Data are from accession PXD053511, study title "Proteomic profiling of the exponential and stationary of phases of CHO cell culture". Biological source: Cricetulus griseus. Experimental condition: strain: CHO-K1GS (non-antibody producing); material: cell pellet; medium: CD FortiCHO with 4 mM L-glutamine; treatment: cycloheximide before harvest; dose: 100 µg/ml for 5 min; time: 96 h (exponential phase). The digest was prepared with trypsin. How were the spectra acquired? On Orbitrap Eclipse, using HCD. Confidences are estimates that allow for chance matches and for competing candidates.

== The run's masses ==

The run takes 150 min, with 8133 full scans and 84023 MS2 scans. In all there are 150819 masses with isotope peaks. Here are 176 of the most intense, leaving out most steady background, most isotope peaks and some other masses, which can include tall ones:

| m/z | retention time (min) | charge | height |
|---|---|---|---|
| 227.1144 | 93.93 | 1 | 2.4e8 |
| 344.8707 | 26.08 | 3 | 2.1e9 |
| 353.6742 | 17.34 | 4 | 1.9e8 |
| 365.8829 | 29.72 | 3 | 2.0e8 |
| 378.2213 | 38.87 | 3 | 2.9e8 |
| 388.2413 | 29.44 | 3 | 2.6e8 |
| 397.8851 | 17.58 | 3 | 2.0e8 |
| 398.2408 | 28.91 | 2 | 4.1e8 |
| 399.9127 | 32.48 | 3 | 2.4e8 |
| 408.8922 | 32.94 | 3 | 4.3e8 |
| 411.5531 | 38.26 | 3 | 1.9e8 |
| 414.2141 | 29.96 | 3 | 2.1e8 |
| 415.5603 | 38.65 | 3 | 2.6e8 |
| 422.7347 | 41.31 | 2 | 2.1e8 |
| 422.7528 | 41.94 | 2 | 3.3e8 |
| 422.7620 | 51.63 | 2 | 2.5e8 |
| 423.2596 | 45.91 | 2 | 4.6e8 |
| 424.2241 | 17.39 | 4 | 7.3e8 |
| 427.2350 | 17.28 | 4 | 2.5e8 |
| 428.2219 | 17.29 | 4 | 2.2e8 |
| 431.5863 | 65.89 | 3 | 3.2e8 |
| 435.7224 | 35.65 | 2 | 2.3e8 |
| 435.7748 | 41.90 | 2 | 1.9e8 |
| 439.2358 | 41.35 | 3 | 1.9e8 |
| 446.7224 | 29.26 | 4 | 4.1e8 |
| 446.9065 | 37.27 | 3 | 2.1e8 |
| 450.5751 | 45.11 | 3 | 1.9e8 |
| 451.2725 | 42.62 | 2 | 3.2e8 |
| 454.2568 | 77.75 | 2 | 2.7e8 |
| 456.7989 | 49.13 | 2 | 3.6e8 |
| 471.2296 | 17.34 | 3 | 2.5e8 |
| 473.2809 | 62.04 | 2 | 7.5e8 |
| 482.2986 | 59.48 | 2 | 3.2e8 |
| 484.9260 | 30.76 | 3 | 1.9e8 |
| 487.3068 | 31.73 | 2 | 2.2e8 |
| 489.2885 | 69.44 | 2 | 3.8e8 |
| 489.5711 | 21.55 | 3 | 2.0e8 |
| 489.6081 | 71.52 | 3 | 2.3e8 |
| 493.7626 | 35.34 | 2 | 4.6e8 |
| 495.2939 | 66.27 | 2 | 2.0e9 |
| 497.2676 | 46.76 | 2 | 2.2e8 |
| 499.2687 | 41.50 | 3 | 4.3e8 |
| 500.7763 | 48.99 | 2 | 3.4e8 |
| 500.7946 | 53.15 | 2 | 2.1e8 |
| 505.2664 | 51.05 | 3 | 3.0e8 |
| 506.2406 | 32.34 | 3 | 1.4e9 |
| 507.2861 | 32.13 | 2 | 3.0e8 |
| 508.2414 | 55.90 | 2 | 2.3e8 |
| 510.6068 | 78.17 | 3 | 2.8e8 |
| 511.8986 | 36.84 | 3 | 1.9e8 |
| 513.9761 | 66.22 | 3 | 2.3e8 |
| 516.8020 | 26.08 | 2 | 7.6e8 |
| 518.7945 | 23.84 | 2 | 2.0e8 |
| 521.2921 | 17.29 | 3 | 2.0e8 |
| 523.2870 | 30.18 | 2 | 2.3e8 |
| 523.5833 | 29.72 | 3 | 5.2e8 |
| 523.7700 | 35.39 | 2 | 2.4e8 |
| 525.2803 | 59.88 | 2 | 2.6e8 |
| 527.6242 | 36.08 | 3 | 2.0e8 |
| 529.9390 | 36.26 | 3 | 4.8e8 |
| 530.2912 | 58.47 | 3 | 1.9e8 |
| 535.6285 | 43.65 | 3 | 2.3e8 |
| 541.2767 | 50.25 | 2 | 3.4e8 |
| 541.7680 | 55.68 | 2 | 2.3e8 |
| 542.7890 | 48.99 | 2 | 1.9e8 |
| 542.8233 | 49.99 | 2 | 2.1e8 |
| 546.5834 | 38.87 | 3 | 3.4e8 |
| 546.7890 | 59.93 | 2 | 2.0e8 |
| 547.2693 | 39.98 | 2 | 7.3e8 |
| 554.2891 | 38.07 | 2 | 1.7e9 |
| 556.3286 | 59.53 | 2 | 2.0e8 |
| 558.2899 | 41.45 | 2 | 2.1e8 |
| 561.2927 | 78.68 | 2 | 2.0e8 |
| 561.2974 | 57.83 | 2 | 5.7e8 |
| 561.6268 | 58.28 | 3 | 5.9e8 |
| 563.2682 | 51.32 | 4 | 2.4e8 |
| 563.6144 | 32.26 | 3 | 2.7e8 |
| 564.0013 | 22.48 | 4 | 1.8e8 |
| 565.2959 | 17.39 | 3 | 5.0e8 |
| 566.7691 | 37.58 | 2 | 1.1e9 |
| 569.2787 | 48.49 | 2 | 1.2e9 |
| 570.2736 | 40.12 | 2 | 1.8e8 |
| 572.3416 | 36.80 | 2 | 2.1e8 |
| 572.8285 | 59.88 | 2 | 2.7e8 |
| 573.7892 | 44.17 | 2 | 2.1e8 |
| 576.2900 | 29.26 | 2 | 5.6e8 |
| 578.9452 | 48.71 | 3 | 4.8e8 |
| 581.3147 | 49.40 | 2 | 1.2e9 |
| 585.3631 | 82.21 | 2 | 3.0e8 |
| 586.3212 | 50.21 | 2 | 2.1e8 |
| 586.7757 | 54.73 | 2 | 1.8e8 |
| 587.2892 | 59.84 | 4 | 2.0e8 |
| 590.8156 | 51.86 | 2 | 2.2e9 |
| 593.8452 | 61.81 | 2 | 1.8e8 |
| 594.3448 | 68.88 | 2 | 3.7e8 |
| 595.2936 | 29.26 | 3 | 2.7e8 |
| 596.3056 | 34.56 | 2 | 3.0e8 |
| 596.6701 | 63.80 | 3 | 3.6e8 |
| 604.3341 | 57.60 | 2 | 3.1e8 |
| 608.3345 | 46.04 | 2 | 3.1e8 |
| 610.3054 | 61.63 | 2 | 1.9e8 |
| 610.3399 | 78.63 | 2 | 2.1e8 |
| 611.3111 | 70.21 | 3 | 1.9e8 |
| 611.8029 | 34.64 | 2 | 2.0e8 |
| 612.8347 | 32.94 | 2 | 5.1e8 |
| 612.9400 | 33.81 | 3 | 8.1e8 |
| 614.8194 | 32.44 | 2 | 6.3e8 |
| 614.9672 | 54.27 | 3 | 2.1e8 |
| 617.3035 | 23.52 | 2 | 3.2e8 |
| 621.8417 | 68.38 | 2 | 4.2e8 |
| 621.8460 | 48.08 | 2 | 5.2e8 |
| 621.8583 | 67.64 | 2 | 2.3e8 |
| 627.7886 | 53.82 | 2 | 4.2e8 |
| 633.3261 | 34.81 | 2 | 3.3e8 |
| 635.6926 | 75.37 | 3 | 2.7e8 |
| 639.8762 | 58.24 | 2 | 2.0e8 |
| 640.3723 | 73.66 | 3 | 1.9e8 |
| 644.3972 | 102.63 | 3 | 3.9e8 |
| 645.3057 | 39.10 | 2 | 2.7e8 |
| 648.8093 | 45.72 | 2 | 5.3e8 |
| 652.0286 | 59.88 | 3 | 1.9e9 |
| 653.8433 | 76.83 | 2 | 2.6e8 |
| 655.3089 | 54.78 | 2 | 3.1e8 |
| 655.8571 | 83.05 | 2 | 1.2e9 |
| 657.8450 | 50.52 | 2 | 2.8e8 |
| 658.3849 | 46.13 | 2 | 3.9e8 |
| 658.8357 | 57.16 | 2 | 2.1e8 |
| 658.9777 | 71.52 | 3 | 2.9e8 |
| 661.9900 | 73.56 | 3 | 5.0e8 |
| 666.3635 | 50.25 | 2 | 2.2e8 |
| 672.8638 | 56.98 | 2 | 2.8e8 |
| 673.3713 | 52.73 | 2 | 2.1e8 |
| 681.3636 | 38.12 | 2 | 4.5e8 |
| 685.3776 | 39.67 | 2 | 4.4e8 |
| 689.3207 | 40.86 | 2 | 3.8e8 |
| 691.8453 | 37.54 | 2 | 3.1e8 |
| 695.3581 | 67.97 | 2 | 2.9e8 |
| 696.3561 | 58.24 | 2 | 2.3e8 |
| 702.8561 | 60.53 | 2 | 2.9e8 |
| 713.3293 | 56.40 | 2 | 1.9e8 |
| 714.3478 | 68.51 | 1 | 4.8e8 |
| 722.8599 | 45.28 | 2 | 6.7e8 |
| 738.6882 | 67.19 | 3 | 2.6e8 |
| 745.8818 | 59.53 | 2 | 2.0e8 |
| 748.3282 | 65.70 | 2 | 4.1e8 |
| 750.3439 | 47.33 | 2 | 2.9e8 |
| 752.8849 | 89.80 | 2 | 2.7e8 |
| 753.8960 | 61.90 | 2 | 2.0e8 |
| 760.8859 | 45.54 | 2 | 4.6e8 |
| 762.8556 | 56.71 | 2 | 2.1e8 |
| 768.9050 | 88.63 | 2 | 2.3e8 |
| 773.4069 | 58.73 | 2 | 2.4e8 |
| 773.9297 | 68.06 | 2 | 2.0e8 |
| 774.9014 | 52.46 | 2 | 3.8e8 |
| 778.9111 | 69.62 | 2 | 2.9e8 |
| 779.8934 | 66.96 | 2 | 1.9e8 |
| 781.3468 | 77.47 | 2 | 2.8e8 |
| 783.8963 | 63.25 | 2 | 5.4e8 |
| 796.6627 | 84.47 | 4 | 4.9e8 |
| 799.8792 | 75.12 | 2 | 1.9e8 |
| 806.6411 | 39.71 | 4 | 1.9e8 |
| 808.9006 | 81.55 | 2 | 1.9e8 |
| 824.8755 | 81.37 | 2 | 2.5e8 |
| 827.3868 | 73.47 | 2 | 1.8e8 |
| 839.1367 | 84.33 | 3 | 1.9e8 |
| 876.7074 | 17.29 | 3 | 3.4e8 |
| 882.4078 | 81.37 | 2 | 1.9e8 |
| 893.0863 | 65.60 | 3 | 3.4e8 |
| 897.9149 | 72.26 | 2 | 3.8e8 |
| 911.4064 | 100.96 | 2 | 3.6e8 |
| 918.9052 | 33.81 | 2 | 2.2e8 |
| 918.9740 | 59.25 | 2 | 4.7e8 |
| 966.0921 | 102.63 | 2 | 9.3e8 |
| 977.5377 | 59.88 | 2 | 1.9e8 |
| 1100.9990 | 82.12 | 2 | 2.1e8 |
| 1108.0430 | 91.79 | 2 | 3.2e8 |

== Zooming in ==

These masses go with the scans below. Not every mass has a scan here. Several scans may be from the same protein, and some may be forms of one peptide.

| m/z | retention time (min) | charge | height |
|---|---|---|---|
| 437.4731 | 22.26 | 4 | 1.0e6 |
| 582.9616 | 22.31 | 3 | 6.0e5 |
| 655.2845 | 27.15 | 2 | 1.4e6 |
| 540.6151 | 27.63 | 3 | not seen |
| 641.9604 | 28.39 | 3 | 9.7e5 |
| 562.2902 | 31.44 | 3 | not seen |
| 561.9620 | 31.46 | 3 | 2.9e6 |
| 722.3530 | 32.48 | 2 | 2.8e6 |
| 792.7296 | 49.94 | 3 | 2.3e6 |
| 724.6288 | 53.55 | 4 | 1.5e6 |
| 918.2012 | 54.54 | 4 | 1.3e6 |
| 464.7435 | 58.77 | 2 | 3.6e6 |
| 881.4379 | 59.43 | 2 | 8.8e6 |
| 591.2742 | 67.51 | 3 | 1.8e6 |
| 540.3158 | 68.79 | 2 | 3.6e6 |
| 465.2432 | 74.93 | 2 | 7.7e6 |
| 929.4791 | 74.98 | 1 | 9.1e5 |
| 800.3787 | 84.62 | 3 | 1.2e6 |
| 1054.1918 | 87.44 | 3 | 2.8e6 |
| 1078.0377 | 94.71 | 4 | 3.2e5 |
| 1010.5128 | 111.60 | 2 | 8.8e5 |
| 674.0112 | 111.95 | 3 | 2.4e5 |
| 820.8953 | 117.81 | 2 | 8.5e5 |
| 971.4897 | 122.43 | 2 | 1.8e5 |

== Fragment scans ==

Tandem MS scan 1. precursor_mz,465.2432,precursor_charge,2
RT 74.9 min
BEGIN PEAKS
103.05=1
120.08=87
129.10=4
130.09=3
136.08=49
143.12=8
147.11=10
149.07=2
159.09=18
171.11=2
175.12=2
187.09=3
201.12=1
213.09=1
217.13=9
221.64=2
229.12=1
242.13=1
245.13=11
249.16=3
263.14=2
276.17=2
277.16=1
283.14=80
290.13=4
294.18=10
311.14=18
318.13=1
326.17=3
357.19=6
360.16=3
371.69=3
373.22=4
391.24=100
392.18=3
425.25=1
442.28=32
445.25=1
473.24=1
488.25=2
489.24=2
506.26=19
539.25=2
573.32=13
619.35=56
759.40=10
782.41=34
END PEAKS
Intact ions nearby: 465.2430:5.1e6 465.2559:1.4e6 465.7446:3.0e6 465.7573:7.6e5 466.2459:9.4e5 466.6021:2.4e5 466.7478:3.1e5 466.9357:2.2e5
Hits:
1. FYIDPFK (0.99)
From: H/ACA ribonucleoprotein complex subunit (LOC103159924, A0A8C2LHF9)
What each peak is: y1 147.11, y2 294.18, y3 391.24, y4 506.26, y5 619.35, y6 782.41, b2 311.14, b4 539.25, y1-18 129.10, y1-17 130.09, y2-18 276.17, y2-17 277.16, y3-18 373.22, y4-18 488.25, y4-17 489.24, a2 283.14, int ID-28 201.12, int DP 213.09, int PF-28 217.13, int ID 229.12, int PF 245.13, int IDP 326.17, int DPF 360.16, int YID 392.18, int IDPF 473.24, Imm-F 120.08, Imm-Y 136.08
Probably co-isolated: GLWMPLGR, charge 2, m/z 465.26; its peaks: b2 171.11, y1 175.12, b3 357.19, y4 442.28, y5 573.32, y6 759.40

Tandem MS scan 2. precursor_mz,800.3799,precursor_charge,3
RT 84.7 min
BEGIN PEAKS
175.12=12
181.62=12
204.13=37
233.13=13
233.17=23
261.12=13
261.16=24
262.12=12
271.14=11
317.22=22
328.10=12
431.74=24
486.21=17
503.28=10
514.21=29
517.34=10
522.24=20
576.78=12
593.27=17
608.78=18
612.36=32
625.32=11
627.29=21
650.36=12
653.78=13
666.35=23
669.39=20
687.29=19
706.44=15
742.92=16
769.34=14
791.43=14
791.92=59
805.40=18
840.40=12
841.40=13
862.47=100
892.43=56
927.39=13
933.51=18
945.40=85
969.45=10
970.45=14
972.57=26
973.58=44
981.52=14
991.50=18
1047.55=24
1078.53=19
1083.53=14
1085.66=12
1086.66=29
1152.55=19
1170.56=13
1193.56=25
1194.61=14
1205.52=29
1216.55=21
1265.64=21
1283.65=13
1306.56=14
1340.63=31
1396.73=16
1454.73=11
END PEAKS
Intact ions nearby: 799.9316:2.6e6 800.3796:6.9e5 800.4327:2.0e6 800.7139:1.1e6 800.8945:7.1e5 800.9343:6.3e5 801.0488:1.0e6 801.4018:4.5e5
Hits:
1. C(+39.99)TTEENKVPYFNAPVYLENK (0.40)
2. none of these (0.60)
From: H/ACA ribonucleoprotein complex subunit (LOC103159924, A0A8C2LHF9), if the peptide is right
What each peak is: y2 261.16, y4 503.28, y5 666.35, y7 862.47, y7(2+) 431.74, y8 933.51, y9 1047.55, y10 1194.61, y12 1454.73, b8 945.40, b10 1205.52, b13(2+) 769.34, b3-18 328.10, b8-18 927.39, int PYFN 522.24, int PYFNA 593.27

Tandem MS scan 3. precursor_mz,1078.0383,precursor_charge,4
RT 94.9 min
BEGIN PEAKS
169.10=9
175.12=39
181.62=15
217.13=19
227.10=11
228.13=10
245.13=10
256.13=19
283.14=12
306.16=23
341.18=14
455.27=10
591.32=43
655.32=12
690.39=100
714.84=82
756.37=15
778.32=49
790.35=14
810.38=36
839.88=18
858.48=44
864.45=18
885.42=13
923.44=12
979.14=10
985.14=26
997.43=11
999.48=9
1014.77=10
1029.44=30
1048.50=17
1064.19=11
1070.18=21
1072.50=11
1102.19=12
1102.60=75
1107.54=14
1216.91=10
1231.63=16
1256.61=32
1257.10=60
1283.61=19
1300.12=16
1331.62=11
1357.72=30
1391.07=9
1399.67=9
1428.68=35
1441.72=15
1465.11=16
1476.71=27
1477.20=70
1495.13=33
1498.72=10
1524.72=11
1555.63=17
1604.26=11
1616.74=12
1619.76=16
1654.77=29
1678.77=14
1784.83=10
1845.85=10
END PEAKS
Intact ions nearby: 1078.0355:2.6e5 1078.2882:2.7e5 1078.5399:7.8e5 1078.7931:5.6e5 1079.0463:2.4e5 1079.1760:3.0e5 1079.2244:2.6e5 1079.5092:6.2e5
Hits:
1. (+42.01)-AQVLHVPAPFPGTPGQASPATFPSKEPEPPYSVETPYGYR (0.90)
From: KN motif and ankyrin repeat domain-containing protein 2 (Kank2, A0A8C2MPA3)
What each peak is: y1 175.12, y5 655.32, y6 756.37, y7 885.42, y11 1331.62, y12 1428.68, y12(2+) 714.84, y14 1654.77, y18(2+) 1048.50, y22(2+) 1256.61, y23(2+) 1300.12, y25(2+) 1399.67, y27(2+) 1476.71, y30(2+) 1604.26, b3 341.18, b5 591.32, b6 690.39, b8 858.48, b10 1102.60, b13 1357.72, int PA 169.10, int PF-28 217.13, int EP 227.10, int QV 228.13, int PF 245.13, int PGT 256.13, int PGQ 283.14, y22(2+) 13C 1257.10, y27(2+) 13C 1477.20

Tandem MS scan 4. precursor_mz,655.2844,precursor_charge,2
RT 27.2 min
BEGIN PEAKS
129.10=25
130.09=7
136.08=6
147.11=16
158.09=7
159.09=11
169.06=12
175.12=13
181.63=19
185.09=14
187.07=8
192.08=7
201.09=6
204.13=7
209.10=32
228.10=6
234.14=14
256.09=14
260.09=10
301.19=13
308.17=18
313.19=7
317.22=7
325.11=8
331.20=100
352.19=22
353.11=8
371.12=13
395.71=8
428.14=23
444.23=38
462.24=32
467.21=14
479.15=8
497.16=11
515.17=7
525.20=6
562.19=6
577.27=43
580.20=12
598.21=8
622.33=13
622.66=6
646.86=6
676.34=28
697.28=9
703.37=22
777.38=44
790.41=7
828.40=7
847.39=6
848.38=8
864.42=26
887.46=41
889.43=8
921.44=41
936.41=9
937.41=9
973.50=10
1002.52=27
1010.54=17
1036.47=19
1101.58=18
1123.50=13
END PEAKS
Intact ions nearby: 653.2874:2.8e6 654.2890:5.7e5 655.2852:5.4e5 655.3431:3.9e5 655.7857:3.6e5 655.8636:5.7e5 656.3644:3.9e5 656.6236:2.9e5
Hits:
1. EGSDGSTVDMPSK (0.99)
From: Biorientation of chromosomes in cell division protein 1 (H671_1g2864, A0A061IIC1)
What each peak is: y1 147.11, y2 234.14, y3 331.20, y4 462.24, y5 577.27, y6 676.34, y7 777.38, y8 864.42, y9 921.44, y10 1036.47, y11 1123.50, b2 187.07, y1-18 129.10, y1-17 130.09, y3-18 313.19, y4-18 444.23, y8-17 847.39, b2-18 169.06, b3-18 256.09, b4-18 371.12, b5-18 428.14, b6-18 515.17, int PS 185.09, int GSD 260.09

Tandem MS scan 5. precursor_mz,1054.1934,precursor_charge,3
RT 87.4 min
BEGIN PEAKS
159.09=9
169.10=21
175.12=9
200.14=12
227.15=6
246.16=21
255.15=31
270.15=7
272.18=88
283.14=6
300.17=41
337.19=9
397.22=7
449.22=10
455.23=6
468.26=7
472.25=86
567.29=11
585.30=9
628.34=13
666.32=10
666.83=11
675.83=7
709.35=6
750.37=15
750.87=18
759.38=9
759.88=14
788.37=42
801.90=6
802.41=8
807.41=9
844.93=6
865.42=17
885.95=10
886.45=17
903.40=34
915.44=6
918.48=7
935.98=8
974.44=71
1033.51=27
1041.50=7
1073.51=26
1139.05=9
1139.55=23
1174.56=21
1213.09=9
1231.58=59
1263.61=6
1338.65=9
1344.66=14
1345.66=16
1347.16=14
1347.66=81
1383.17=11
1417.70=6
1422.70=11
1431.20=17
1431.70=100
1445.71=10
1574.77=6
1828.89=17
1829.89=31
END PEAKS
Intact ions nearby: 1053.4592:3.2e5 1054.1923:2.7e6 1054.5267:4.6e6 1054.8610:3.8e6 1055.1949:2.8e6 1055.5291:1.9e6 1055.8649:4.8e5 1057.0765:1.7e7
Hits:
1. WLPAPATFPVHDPASGATLGTVADC(+57.02)GVPEAR (0.99)
From: Succinate-semialdehyde dehydrogenase (Aldh5a1, A0A8C2M040)
What each peak is: y1 175.12, y2 246.16, y4 472.25, y6 628.34, y7 788.37, y8 903.40, y9 974.44, y10 1073.51, y11 1174.56, y12 1231.58, y13 1344.66, y14 1445.71, y19 1828.89, y23(2+) 1139.05, y27(2+) 1347.16, y29(2+) 1431.20, b2 300.17, b3 397.22, b4 468.26, y4-17 455.23, y27-17(2+) 1338.65, y29-17(2+) 1422.70, a2 272.18, int PA 169.10, int PAT 270.15, int PAPA 337.19, int PVHD 449.22, int PAPATF 585.30, Imm-W 159.09, y23(2+) 13C 1139.55, y13 13C 1345.66, y19 13C 1829.89

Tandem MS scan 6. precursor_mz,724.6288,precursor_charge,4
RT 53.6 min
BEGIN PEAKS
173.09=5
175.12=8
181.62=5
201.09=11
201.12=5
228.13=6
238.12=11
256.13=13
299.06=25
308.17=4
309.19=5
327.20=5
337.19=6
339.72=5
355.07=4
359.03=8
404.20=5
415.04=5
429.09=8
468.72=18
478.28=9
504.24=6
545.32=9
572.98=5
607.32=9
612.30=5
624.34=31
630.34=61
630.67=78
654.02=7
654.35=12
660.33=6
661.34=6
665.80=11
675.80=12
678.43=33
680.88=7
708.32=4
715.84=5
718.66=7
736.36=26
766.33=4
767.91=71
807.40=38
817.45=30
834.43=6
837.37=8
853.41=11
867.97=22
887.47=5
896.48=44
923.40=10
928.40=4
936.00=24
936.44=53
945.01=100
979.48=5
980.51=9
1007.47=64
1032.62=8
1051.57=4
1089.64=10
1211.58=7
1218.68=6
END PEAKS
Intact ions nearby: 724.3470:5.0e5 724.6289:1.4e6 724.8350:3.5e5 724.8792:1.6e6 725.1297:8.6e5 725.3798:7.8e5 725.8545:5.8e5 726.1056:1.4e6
Hits:
1. VAHGLEEAEAPGTVSSAAEGPKEPPVLPR (0.99)
From: NudC domain-containing protein 3 (Nudcd3, G3HMA9)
What each peak is: y1 175.12, y6 678.43, y6(2+) 339.72, y9 1032.62, y10 1089.64, y10(2+) 545.32, y11 1218.68, y13(2+) 680.88, y15(2+) 767.91, y16(2+) 817.45, y17(2+) 867.97, y18(2+) 896.48, y19(2+) 945.01, y19(3+) 630.34, y20(3+) 654.02, b3 308.17, b5 478.28, b6 607.32, b7 736.36, b8 807.40, b8(2+) 404.20, b9 936.44, b9(2+) 468.72, b10 1007.47, b10(2+) 504.24, y18-18(2+) 887.47, y19-18(2+) 936.00, a10 979.48, int EA-28 173.09, int EA 201.09, int TV 201.12, int PGT-18 238.12, int PGT 256.13, y19(3+) 13C 630.67, y20(3+) 13C 654.35

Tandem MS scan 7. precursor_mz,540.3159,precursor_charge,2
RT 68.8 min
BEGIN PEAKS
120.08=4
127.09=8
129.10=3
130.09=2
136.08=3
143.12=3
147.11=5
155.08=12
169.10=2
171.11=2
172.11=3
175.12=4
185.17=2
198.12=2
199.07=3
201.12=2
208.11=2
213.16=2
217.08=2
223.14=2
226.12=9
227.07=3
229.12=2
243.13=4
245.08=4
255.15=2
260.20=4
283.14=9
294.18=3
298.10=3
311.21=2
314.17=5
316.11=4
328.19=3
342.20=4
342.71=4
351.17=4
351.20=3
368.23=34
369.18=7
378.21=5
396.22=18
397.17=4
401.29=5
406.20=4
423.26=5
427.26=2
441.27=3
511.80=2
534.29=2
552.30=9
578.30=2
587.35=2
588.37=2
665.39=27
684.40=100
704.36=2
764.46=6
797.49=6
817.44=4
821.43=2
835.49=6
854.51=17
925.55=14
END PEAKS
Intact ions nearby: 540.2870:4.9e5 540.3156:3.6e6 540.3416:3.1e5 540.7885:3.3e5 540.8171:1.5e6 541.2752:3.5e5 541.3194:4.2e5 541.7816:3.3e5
Hits:
1. GPAGLPADLLR (0.99)
From: Succinate-semialdehyde dehydrogenase (Aldh5a1, A0A8C2M040)
What each peak is: y1 175.12, y3 401.29, y5 587.35, y5(2+) 294.18, y6 684.40, y6(2+) 342.71, y7 797.49, y8 854.51, y9 925.55, y10(2+) 511.80, b2 155.08, b3 226.12, b4 283.14, b5 396.22, b3-18 208.11, b5-18 378.21, a2 127.09, a3 198.12, a4 255.15, a5 368.23, int GL-28 143.12, int PA 169.10, int GL 171.11, int DL-28 201.12, int DL 229.12, int DLL 342.20
Probably co-isolated: EDAVLEYLK, charge 2, m/z 540.29; its peaks: y1 147.11, b2 245.08, y2 260.20, b3 316.11, y3 423.26, y4 552.30, y5 665.39, y6 764.46, y7 835.49

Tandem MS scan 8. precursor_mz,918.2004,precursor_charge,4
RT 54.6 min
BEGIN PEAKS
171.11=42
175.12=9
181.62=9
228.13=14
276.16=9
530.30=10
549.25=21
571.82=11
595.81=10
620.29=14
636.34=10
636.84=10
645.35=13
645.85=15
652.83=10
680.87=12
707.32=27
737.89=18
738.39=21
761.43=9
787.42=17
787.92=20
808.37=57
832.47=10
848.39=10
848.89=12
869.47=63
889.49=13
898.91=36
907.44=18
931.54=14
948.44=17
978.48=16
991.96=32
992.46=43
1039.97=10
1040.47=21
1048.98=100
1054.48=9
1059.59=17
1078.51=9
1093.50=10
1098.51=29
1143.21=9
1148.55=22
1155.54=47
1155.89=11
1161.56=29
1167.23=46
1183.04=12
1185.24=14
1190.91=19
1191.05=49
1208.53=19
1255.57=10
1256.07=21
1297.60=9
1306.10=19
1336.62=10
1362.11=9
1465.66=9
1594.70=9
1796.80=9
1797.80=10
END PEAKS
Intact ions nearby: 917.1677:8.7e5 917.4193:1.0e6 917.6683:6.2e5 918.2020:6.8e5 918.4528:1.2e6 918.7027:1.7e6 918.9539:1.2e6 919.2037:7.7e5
Hits:
1. VAGPLAAHTIQTEANVNSVTTEEKDDAVTSAGSEEK (0.99)
From: Biorientation of chromosomes in cell division protein 1 (H671_1g2864, A0A061IIC1)
What each peak is: y2 276.16, y5 549.25, y6 620.29, y7 707.32, y8 808.37, y9 907.44, y10 978.48, y11 1093.50, y12 1208.53, y13 1336.62, y14 1465.66, y15 1594.70, y16(2+) 848.39, y17 1796.80, y17(2+) 898.91, y18(2+) 948.44, y19(2+) 991.96, y20(2+) 1048.98, y21(2+) 1098.51, y22(2+) 1155.54, y23(2+) 1191.05, y24(2+) 1255.57, y25(2+) 1306.10, y34(3+) 1167.23, y35(3+) 1190.91, b2 171.11, b3 228.13, b10 931.54, b11 1059.59, b11(2+) 530.30, b13(2+) 645.35, b14(2+) 680.87, b15(2+) 737.89, b16(2+) 787.42, y20-18(2+) 1039.97, y20-17(2+) 1040.47, b12-18(2+) 571.82, b13-18(2+) 636.34, b13-18(2+) 13C 636.84, b13(2+) 13C 645.85, b15(2+) 13C 738.39, b16(2+) 13C 787.92, y16(2+) 13C 848.89, y19(2+) 13C 992.46, y24(2+) 13C 1256.07, y17 13C 1797.80

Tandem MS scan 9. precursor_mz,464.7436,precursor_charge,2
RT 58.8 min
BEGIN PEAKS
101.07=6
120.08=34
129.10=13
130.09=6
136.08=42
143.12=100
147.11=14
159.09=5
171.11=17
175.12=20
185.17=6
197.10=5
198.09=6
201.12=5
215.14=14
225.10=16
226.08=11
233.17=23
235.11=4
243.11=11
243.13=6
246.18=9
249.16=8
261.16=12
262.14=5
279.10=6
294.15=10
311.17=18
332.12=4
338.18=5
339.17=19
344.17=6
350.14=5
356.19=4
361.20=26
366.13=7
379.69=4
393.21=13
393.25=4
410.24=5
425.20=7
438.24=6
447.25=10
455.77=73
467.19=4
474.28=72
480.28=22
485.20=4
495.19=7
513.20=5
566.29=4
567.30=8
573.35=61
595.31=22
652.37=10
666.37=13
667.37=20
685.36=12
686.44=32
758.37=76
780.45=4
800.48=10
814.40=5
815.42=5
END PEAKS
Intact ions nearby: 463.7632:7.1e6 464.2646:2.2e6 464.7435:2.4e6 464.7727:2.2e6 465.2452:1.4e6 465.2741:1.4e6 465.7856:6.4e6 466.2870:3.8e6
Hits:
1. GIYDSFVK (0.99)
From: Succinate-semialdehyde dehydrogenase (Aldh5a1, A0A8C2M040)
What each peak is: y1 147.11, y2 246.18, y3 393.25, y4 480.28, y5 595.31, y6 758.37, y6(2+) 379.69, b2 171.11, y1-18 129.10, y1-17 130.09, a2 143.12, int DSF-18 332.12, int DSF 350.14, int YDS 366.13, int YDSF 513.20, Imm-F 120.08, Imm-Y 136.08
Probably co-isolated: QNIVLWR, charge 2, m/z 464.77; its peaks: y1 175.12, b2 243.11, b3 356.19, y2 361.20, y3 474.28, y4 573.35, y5 686.44, y6 800.48

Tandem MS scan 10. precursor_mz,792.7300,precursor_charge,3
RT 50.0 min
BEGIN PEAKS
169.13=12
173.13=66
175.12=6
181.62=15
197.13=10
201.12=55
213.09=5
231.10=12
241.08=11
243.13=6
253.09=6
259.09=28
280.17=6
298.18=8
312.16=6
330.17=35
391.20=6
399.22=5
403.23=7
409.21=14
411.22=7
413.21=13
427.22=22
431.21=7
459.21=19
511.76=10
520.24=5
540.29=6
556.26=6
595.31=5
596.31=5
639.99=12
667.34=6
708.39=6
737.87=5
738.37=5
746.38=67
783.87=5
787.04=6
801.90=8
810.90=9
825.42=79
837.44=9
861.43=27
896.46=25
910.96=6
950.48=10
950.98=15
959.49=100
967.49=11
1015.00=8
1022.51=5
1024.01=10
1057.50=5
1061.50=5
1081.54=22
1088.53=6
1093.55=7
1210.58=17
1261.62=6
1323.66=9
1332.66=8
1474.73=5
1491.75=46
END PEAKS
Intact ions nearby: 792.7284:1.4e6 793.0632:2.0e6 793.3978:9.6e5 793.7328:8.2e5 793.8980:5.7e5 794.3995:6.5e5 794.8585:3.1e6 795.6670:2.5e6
Hits:
1. SLEEPVTEPALENAAPSTHGAQK (0.99)
From: Biorientation of chromosomes in cell division protein 1 (H671_1g2864, A0A061IIC1)
What each peak is: y4 403.23, y5 540.29, y8 825.42, y8(2+) 413.21, y9 896.46, y10 967.49, y11 1081.54, y12 1210.58, y13 1323.66, y15 1491.75, y15(2+) 746.38, y16(2+) 810.90, y17(2+) 861.43, y18(2+) 910.96, y19(2+) 959.49, y20(2+) 1024.01, y21(2+) 1088.53, b2 201.12, b3 330.17, b4 459.21, b5 556.26, y15-17 1474.73, y15-17(2+) 737.87, y16-18(2+) 801.90, y19-17(2+) 950.98, y20-18(2+) 1015.00, b3-18 312.16, b7-18 738.37, a2 173.13, a4 431.21, int PV-28 169.13, int PV 197.13, int TE-18 213.09, int TE 231.10, int EE-18 241.08, int LE 243.13, int EE 259.09, int PVT-18 280.17, int PVT 298.18, int EPAL 411.22, int EPVT 427.22, int PVTEPA 595.31, int PALENA 596.31

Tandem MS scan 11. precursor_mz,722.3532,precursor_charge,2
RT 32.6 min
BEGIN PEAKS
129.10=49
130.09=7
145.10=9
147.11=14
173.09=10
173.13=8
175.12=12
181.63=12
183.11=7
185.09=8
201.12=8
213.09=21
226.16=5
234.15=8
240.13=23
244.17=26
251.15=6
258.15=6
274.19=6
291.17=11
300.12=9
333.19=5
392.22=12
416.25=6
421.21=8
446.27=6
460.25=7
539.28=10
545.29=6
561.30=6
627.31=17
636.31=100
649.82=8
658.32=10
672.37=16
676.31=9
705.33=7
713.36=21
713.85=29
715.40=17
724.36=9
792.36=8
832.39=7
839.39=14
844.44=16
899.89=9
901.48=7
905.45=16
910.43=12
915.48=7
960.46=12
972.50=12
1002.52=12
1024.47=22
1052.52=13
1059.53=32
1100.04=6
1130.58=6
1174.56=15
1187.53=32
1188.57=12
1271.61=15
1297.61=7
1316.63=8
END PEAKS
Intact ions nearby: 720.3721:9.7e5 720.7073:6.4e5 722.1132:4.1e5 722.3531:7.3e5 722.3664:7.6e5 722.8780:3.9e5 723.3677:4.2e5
Hits:
1. ATPDSGAEGIETAPK (0.99)
From: Biorientation of chromosomes in cell division protein 1 (H671_1g2864, A0A061IIC1)
What each peak is: y1 147.11, y2 244.17, y4 416.25, y5 545.29, y7 715.40, y8 844.44, y9 915.48, y10 972.50, y11 1059.53, y12 1174.56, y13 1271.61, y13(2+) 636.31, b2 173.09, y1-18 129.10, y1-17 130.09, y2-18 226.16, y13-18(2+) 627.31, a2 145.10, int PD-28 185.09, int PD 213.09, int PDS 300.12
Probably co-isolated: EKYNADYDLSAR, charge 2, m/z 722.84; its peaks: y1 175.12, b2 258.15, y3 333.19, b3 421.21, y4 446.27, y5 561.30, y6 724.36, y7 839.39, y8 910.43, y9 1024.47, y10 1187.53

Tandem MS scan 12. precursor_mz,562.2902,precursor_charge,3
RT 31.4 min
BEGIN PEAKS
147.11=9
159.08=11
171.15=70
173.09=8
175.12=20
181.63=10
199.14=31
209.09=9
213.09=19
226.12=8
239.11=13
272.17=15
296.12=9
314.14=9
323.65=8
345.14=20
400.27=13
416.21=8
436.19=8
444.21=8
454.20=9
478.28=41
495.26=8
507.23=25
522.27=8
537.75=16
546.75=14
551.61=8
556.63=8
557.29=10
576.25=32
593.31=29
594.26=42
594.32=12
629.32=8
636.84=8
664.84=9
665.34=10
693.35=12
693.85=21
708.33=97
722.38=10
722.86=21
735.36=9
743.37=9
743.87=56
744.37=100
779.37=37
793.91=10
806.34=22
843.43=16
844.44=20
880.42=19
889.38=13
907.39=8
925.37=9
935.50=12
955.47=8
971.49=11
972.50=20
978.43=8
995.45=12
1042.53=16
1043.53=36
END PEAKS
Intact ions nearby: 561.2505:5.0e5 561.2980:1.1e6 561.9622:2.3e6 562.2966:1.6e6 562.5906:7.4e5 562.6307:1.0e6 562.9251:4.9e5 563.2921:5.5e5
Hits:
1. VVTGADVAQ(+0.98)VNDDKPR (0.85)
2. VVTGADVAQVN(+0.98)DDKPR (0.10)
The peaks do not settle the modification site.
From: Biorientation of chromosomes in cell division protein 1 (H671_1g2864, A0A061IIC1)
What each peak is, taking the likeliest candidate: y1 175.12, y2 272.17, y3 400.27, y6 744.37, y7 843.43, y8 972.50, y9 1043.53, y9(2+) 522.27, y11(2+) 629.32, y12(2+) 664.84, y13(2+) 693.35, y14(2+) 743.87, b2 199.14, y8-17 955.47, y14-17(2+) 735.36, a2 171.15, p-17(3+) 556.63, int TGAD 345.14, y12(2+) 13C 665.34

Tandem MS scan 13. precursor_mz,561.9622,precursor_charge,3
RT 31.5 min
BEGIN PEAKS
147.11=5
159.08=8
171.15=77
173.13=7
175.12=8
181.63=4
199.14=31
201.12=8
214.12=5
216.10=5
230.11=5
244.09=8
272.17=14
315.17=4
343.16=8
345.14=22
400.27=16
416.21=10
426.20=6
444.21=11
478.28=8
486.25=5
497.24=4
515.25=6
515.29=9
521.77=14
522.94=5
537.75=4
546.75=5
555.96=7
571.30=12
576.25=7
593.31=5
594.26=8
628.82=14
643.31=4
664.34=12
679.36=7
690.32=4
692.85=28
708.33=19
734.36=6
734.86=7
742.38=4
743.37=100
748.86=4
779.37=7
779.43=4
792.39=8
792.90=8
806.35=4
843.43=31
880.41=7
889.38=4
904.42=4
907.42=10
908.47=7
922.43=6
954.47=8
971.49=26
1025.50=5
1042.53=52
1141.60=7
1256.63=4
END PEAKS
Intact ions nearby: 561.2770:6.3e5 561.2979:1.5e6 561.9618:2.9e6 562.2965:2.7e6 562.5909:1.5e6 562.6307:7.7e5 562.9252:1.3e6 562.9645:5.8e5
Against scan 12, the neutral mass is about 0.98 Da lighter. The peaks in common include scan 12's b2, y1, y2, y3 and y7. Shifted by that mass, divided by the ion's charge: that scan's y8 to 971.49, y9 to 1042.53, y9(2+) to 521.77, y11(2+) to 628.82, y12(2+) to 664.34.
Hits:
1. VVTGADVAQVNDDKPR (0.99)
From: Biorientation of chromosomes in cell division protein 1 (H671_1g2864, A0A061IIC1)
What each peak is: y1 175.12, y2 272.17, y3 400.27, y4 515.29, y7 843.43, y8 971.49, y8(2+) 486.25, y9 1042.53, y9(2+) 521.77, y10 1141.60, y10(2+) 571.30, y11 1256.63, y11(2+) 628.82, y12(2+) 664.34, y13(2+) 692.85, y14(2+) 743.37, y15(2+) 792.90, b2 199.14, y8-17 954.47, y9-17 1025.50, y14-18(2+) 734.36, y14-17(2+) 734.86, a2 171.15, p-18(3+) 555.96, int TG 159.08, int VT-28 173.13, int VT 201.12, int VN 214.12, int TGA 230.11, int GAD 244.09, int GADV 343.16, int TGAD 345.14

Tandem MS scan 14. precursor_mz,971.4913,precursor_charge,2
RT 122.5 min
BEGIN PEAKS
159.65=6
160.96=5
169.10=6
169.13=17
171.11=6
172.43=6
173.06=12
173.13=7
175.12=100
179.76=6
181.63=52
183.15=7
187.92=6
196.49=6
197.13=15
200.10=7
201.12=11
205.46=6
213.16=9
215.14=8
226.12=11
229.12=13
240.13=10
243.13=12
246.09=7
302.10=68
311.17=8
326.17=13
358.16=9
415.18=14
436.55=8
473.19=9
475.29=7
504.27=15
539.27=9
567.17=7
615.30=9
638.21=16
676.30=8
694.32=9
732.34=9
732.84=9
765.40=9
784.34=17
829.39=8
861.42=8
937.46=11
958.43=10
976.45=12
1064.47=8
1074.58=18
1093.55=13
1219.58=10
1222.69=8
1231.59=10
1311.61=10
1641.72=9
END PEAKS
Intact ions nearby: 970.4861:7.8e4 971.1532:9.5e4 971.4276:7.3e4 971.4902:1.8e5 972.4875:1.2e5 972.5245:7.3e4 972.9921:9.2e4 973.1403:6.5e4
Hits: unknown

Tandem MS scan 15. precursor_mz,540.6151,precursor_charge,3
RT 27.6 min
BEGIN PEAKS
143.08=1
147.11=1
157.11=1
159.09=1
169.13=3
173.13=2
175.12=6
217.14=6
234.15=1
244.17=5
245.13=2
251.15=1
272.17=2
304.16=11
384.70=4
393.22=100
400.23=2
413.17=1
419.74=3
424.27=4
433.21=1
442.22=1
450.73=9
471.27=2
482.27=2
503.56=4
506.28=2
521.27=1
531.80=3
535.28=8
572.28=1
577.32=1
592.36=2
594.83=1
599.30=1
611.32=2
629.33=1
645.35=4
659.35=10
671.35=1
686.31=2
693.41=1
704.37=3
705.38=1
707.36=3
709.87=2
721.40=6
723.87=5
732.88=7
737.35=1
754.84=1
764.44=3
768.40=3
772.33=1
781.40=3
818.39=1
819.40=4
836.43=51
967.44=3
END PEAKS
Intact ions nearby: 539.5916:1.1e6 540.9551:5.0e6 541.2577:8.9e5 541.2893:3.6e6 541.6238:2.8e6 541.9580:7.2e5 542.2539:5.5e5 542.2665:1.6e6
Hits:
1. AAAPGPAAGGGATAQAPGAR (0.60)
2. none of these (0.40)
From: Cardiolipin synthase (CMP-forming) (A0A8C2LLZ5), if the peptide is right
What each peak is: y1 175.12, y4 400.23, y5 471.27, b2 143.08, y1-18 157.11
Probably co-isolated: RGPLPAEDPVREER, charge 3, m/z 540.95; its peaks: y2 304.16, b4 424.27, y3 433.21, b6 592.36, b7 721.40, b8 836.43

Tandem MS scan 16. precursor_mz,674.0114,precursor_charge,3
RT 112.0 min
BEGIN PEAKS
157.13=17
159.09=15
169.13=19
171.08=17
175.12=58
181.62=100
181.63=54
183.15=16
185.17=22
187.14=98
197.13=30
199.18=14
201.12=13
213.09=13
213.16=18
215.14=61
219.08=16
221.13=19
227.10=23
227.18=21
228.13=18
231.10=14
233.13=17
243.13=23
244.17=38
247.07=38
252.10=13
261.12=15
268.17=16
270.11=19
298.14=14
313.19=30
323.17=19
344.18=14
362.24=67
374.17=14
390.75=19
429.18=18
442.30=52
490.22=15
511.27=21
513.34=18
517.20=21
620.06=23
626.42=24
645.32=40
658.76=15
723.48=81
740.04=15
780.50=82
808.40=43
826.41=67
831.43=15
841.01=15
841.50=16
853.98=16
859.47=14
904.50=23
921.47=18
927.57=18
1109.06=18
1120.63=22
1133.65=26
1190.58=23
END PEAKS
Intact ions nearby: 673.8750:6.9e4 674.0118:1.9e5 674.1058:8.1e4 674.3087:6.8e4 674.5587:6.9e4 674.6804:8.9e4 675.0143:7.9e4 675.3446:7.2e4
Hits:
1. DMLC(+57.02)ITEETFGPLAPVVK (0.90)
From: Succinate-semialdehyde dehydrogenase (Aldh5a1, A0A8C2M040)
What each peak is: y4 442.30, y5 513.34, y6 626.42, y7 723.48, y7(2+) 362.24, y8 780.50, y8(2+) 390.75, y9 927.57, b2 247.07, a2 219.08, int GPL 268.17, int ITE 344.18

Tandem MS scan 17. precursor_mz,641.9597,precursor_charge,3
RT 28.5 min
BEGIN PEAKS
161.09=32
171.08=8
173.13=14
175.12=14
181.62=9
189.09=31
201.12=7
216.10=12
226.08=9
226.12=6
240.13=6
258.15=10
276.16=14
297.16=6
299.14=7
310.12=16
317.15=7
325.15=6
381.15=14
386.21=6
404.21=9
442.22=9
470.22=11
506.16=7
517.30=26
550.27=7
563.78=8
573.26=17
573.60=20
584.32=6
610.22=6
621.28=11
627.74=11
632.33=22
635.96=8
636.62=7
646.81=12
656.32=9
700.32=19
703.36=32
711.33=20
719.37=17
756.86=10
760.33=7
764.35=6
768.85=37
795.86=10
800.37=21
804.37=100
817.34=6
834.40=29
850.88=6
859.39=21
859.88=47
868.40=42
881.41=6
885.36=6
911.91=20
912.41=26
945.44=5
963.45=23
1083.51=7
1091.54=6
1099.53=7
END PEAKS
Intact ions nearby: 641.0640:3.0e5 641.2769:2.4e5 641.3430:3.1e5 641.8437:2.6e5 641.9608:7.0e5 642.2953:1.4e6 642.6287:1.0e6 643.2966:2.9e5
Hits:
1. TSQADESNKEMADLQEK (0.99)
From: Biorientation of chromosomes in cell division protein 1 (H671_1g2864, A0A061IIC1)
What each peak is: y2 276.16, y3 404.21, y4 517.30, y5 632.33, y6 703.36, y7 834.40, y8 963.45, y9 1091.54, y11(2+) 646.81, y12(2+) 711.33, y13(2+) 768.85, y14(2+) 804.37, y15(2+) 868.40, y16(2+) 911.91, b2 189.09, b3 317.15, y2-18 258.15, y3-18 386.21, y8-18 945.44, y13-17(2+) 760.33, y14-17(2+) 795.86, y15-18(2+) 859.39, y15-17(2+) 859.88, b2-18 171.08, b3-18 299.14, a2 161.09, p-18(3+) 635.96, int SQ 216.10, y16(2+) 13C 912.41

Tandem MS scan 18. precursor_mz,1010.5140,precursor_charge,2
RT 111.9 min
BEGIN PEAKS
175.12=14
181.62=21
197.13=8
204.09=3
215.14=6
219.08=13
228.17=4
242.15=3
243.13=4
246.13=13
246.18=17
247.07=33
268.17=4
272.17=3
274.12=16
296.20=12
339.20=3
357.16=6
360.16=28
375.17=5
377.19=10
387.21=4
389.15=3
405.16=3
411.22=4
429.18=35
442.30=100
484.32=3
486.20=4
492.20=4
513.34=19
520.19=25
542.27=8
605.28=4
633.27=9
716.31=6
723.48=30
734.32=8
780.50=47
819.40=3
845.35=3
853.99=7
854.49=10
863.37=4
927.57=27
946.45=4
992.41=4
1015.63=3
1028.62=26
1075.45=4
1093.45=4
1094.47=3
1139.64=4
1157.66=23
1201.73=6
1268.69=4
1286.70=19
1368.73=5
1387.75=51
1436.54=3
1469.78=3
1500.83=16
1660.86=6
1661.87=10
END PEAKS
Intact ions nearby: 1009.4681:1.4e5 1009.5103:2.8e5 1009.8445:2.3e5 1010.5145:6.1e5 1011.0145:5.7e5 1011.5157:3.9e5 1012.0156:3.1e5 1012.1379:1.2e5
The same neutral mass as scan 16, at another charge and at about the same time. The peaks in common include that scan's b2, y4, y5, y7, y8 and y9.
Hits:
1. DMLC(+57.02)ITEETFGPLAPVVK (0.99)
From: Succinate-semialdehyde dehydrogenase (Aldh5a1, A0A8C2M040)
What each peak is: y2 246.18, y4 442.30, y5 513.34, y7 723.48, y8 780.50, y9 927.57, y10 1028.62, y11 1157.66, y12 1286.70, y13 1387.75, y14 1500.83, y15 1660.86, b2 247.07, b3 360.16, b4 520.19, b5 633.27, b6 734.32, b7 863.37, b8 992.41, b9 1093.45, y2-18 228.17, y11-18 1139.64, y12-18 1268.69, b6-18 716.31, b7-18 845.35, b9-18 1075.45, a2 219.08, a4 492.20, a5 605.28, int PV 197.13, int IT 215.14, int LC(+57.02)-28 246.13, int GPL 268.17, int LC(+57.02) 274.12, int PVV 296.20, int GPLA 339.20, int C(+57.02)IT-18 357.16, int C(+57.02)IT 375.17, int LC(+57.02)I 387.21, int MLC(+57.02) 405.16, y15 13C 1661.87

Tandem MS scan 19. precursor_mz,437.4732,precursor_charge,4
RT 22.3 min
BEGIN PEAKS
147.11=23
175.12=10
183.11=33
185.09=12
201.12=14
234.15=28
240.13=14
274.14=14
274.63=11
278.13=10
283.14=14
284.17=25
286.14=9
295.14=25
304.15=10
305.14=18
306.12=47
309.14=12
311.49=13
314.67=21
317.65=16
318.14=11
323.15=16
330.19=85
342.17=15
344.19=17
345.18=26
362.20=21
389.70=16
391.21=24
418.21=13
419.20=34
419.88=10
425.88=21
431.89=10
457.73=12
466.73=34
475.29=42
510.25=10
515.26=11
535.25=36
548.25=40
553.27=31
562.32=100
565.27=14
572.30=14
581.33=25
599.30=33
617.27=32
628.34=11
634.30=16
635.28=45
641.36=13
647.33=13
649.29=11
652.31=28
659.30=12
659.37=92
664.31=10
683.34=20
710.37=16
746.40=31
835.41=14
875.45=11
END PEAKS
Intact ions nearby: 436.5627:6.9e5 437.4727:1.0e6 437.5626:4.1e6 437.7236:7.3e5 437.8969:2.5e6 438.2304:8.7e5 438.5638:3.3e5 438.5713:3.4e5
Hits:
1. EVEKLESPGPQGPDHK (0.90)
From: NudC domain-containing protein 3 (Nudcd3, G3HMA9)
What each peak is: y1 147.11, y2 284.17, y5 553.27, y7(2+) 389.70, y8 835.41, y8(2+) 418.21, y9(2+) 466.73, y9(3+) 311.49, y10(2+) 510.25, y6-17 664.31, y9-18(2+) 457.73, b5-18 581.33, b6-18 710.37, a2 201.12, int GPQ 283.14

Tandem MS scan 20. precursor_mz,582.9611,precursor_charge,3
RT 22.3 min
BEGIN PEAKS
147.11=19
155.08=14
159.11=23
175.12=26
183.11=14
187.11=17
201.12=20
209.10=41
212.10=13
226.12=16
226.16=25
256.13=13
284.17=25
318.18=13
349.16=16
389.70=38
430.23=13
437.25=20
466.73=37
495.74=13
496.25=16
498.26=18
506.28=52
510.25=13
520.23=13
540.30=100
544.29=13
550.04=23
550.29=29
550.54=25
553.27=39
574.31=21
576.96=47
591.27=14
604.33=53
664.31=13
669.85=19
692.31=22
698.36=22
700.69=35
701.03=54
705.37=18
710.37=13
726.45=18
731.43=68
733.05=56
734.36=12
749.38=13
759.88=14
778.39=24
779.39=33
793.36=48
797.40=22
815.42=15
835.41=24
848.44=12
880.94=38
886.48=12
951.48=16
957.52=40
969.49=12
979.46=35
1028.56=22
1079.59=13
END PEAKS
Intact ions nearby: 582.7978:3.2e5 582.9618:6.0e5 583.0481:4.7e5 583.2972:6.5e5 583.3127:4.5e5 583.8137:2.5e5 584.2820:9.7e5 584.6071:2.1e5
Same neutral mass as scan 19, at another charge and at about the same time. Recurring here: scan 19's y1, y2, y5, y7(2+), y8, y9(2+) and y10(2+).
Hits:
1. EVEKLESPGPQGPDHK (0.99)
From: NudC domain-containing protein 3 (Nudcd3, G3HMA9)
What each peak is: y1 147.11, y2 284.17, y4 496.25, y5 553.27, y7 778.39, y7(2+) 389.70, y8 835.41, y9(2+) 466.73, y10(2+) 510.25, y14(2+) 759.88, b7 815.42, b9 969.49, y6-17 664.31, b6-18 710.37, b7-18 797.40, b9-18 951.48, a2 201.12, p-18(3+) 576.96
Probably co-isolated: HAAC(+57.02)PVLVGNK, charge 2, m/z 583.31; its peaks: b2 209.10, y3 318.18, y7 726.45, b7 749.38, b8 848.44, y8 886.48, y9 957.52, y10 1028.56

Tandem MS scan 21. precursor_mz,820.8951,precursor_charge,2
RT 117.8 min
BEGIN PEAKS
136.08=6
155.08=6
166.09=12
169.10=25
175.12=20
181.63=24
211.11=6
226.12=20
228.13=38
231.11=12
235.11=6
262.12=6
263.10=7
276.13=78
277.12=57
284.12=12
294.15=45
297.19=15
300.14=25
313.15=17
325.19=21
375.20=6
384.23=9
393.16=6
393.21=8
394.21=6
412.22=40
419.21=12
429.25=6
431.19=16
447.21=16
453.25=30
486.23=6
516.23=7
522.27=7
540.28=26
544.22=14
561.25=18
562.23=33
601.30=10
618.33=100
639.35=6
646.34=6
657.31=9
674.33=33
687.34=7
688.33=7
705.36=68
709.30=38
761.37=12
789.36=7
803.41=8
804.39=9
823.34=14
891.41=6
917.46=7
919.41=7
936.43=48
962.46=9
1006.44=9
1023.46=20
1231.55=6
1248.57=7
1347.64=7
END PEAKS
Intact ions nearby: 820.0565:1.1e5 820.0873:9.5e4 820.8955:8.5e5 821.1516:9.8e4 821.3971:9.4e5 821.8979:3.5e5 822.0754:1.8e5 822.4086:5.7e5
Hits:
1. FDPAMFNISPGAVQF (0.99)
From: NudC domain-containing protein 3 (Nudcd3, G3HMA9)
What each peak is: y1 166.09, y2 294.15, y3 393.21, y6 618.33, y7 705.36, b2 263.10, b4 431.19, b5 562.23, b6 709.30, b7 823.34, b8 936.43, b9 1023.46, b12 1248.57, b13 1347.64, y2-18 276.13, y2-17 277.12, y3-18 375.20, y6-17 601.30, y7-18 687.34, y7-17 688.33, b5-18 544.22, b8-17 919.41, b9-17 1006.44, b12-17 1231.55, a2 235.11, int PG 155.08, int PA 169.10, int PGA 226.12, int NI 228.13, int FN 262.12, int DPA 284.12, int PAM 300.14, int SPGA 313.15, int PGAV 325.19, int MFN 393.16, int NISP 412.22, int PAMF 447.21, int PGAVQ 453.25, int PAMFN 561.25, int PAMFNI 674.33

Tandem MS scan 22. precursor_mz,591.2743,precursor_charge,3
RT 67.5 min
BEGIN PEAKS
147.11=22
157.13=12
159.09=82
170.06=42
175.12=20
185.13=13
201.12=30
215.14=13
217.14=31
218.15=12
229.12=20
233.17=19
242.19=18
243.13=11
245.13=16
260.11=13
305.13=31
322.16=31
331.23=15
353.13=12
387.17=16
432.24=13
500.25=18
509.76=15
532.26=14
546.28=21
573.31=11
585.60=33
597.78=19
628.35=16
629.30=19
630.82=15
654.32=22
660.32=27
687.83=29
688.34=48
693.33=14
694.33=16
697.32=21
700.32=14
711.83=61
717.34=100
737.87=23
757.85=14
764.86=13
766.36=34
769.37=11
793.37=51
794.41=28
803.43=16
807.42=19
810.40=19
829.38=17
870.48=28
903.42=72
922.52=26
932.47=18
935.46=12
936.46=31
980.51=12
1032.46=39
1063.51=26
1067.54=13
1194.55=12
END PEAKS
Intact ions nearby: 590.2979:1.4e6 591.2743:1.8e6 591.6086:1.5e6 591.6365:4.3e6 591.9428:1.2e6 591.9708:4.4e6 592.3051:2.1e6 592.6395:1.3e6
Hits:
1. WYDLMMENKDDLAK (0.99)
From: Succinate-semialdehyde dehydrogenase (Aldh5a1, A0A8C2M040)
What each peak is: y1 147.11, y2 218.15, y3 331.23, y7 803.43, y8 932.47, y9 1063.51, y9(2+) 532.26, y10 1194.55, y10(2+) 597.78, y11(2+) 654.32, y12(2+) 711.83, y13(2+) 793.37, y2-17 201.12, a2 322.16, p-17(3+) 585.60, Imm-W 159.09
Probably co-isolated: LKPGTMIEWGNNWAR, charge 3, m/z 591.64; its peaks: y1 175.12, b2 242.19, y3 432.24, y4 546.28, b6 628.35, y5 660.32, y6 717.34, b8 870.48, y7 903.42, y8 1032.46

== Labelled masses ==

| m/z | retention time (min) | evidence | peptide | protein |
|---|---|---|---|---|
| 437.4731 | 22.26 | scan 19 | EVEKLESPGPQGPDHK | Nudcd3 |
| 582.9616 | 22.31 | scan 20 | EVEKLESPGPQGPDHK | Nudcd3 |
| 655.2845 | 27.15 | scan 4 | EGSDGSTVDMPSK | Biorientation of chromosomes in cell division protein 1 (A0A061IIC1) |
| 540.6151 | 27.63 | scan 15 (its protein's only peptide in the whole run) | AAAPGPAAGGGATAQAPGAR (uncertain) | Cardiolipin synthase (CMP-forming) (A0A8C2LLZ5), if the peptide is right (rests on one peptide) |
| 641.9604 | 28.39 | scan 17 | TSQADESNKEMADLQEK | Biorientation of chromosomes in cell division protein 1 (A0A061IIC1) |
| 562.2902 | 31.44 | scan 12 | VVTGADVAQ(+0.98)VNDDKPR (site uncertain) | Biorientation of chromosomes in cell division protein 1 (A0A061IIC1) |
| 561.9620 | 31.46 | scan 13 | VVTGADVAQVNDDKPR | Biorientation of chromosomes in cell division protein 1 (A0A061IIC1) |
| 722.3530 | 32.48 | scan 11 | ATPDSGAEGIETAPK | Biorientation of chromosomes in cell division protein 1 (A0A061IIC1) |
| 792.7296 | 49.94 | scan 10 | SLEEPVTEPALENAAPSTHGAQK | Biorientation of chromosomes in cell division protein 1 (A0A061IIC1) |
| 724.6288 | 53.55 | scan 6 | VAHGLEEAEAPGTVSSAAEGPKEPPVLPR | Nudcd3 |
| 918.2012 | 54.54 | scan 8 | VAGPLAAHTIQTEANVNSVTTEEKDDAVTSAGSEEK | Biorientation of chromosomes in cell division protein 1 (A0A061IIC1) |
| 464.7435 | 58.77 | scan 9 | GIYDSFVK | Aldh5a1 |
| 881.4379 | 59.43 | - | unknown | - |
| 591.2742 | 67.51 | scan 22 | WYDLMMENKDDLAK | Aldh5a1 |
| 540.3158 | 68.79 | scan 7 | GPAGLPADLLR | Aldh5a1 |
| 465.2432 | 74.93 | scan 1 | FYIDPFK | H/ACA ribonucleoprotein complex subunit (A0A8C2LHF9) |
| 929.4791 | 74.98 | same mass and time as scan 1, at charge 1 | FYIDPFK | H/ACA ribonucleoprotein complex subunit (A0A8C2LHF9) |
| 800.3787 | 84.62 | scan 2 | C(+39.99)TTEENKVPYFNAPVYLENK (only a guess) | H/ACA ribonucleoprotein complex subunit (A0A8C2LHF9), if the peptide is right |
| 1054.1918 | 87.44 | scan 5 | WLPAPATFPVHDPASGATLGTVADC(+57.02)GVPEAR | Aldh5a1 |
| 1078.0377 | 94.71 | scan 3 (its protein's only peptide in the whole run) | (+42.01)-AQVLHVPAPFPGTPGQASPATFPSKEPEPPYSVETPYGYR | Kank2 (rests on one peptide) |
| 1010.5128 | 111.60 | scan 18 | DMLC(+57.02)ITEETFGPLAPVVK | Aldh5a1 |
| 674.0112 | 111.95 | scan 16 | DMLC(+57.02)ITEETFGPLAPVVK | Aldh5a1 |
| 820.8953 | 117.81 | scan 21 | FDPAMFNISPGAVQF | Nudcd3 |
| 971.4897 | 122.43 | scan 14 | unknown | - |

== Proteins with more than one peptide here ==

- Scans 4, 8, 10, 11, 12, 13 and 17: 6 peptides of Biorientation of chromosomes in cell division protein 1 (H671_1g2864, A0A061IIC1). These scans cover residues 277-291, 972-994, 1353-1365, 1623-1658, 1746-1761 and 2883-2899 of its 3067 residues.
- Scans 5, 7, 9, 16, 18 and 22: 5 peptides of Succinate-semialdehyde dehydrogenase (Aldh5a1, A0A8C2M040). These scans cover residues 39-49, 58-88, 116-129, 340-347 and 420-437 of its 524 residues.
- Scans 6, 19, 20 and 21: 3 peptides of NudC domain-containing protein 3 (Nudcd3, G3HMA9). These scans cover residues 128-172 and 349-363 of its 363 residues.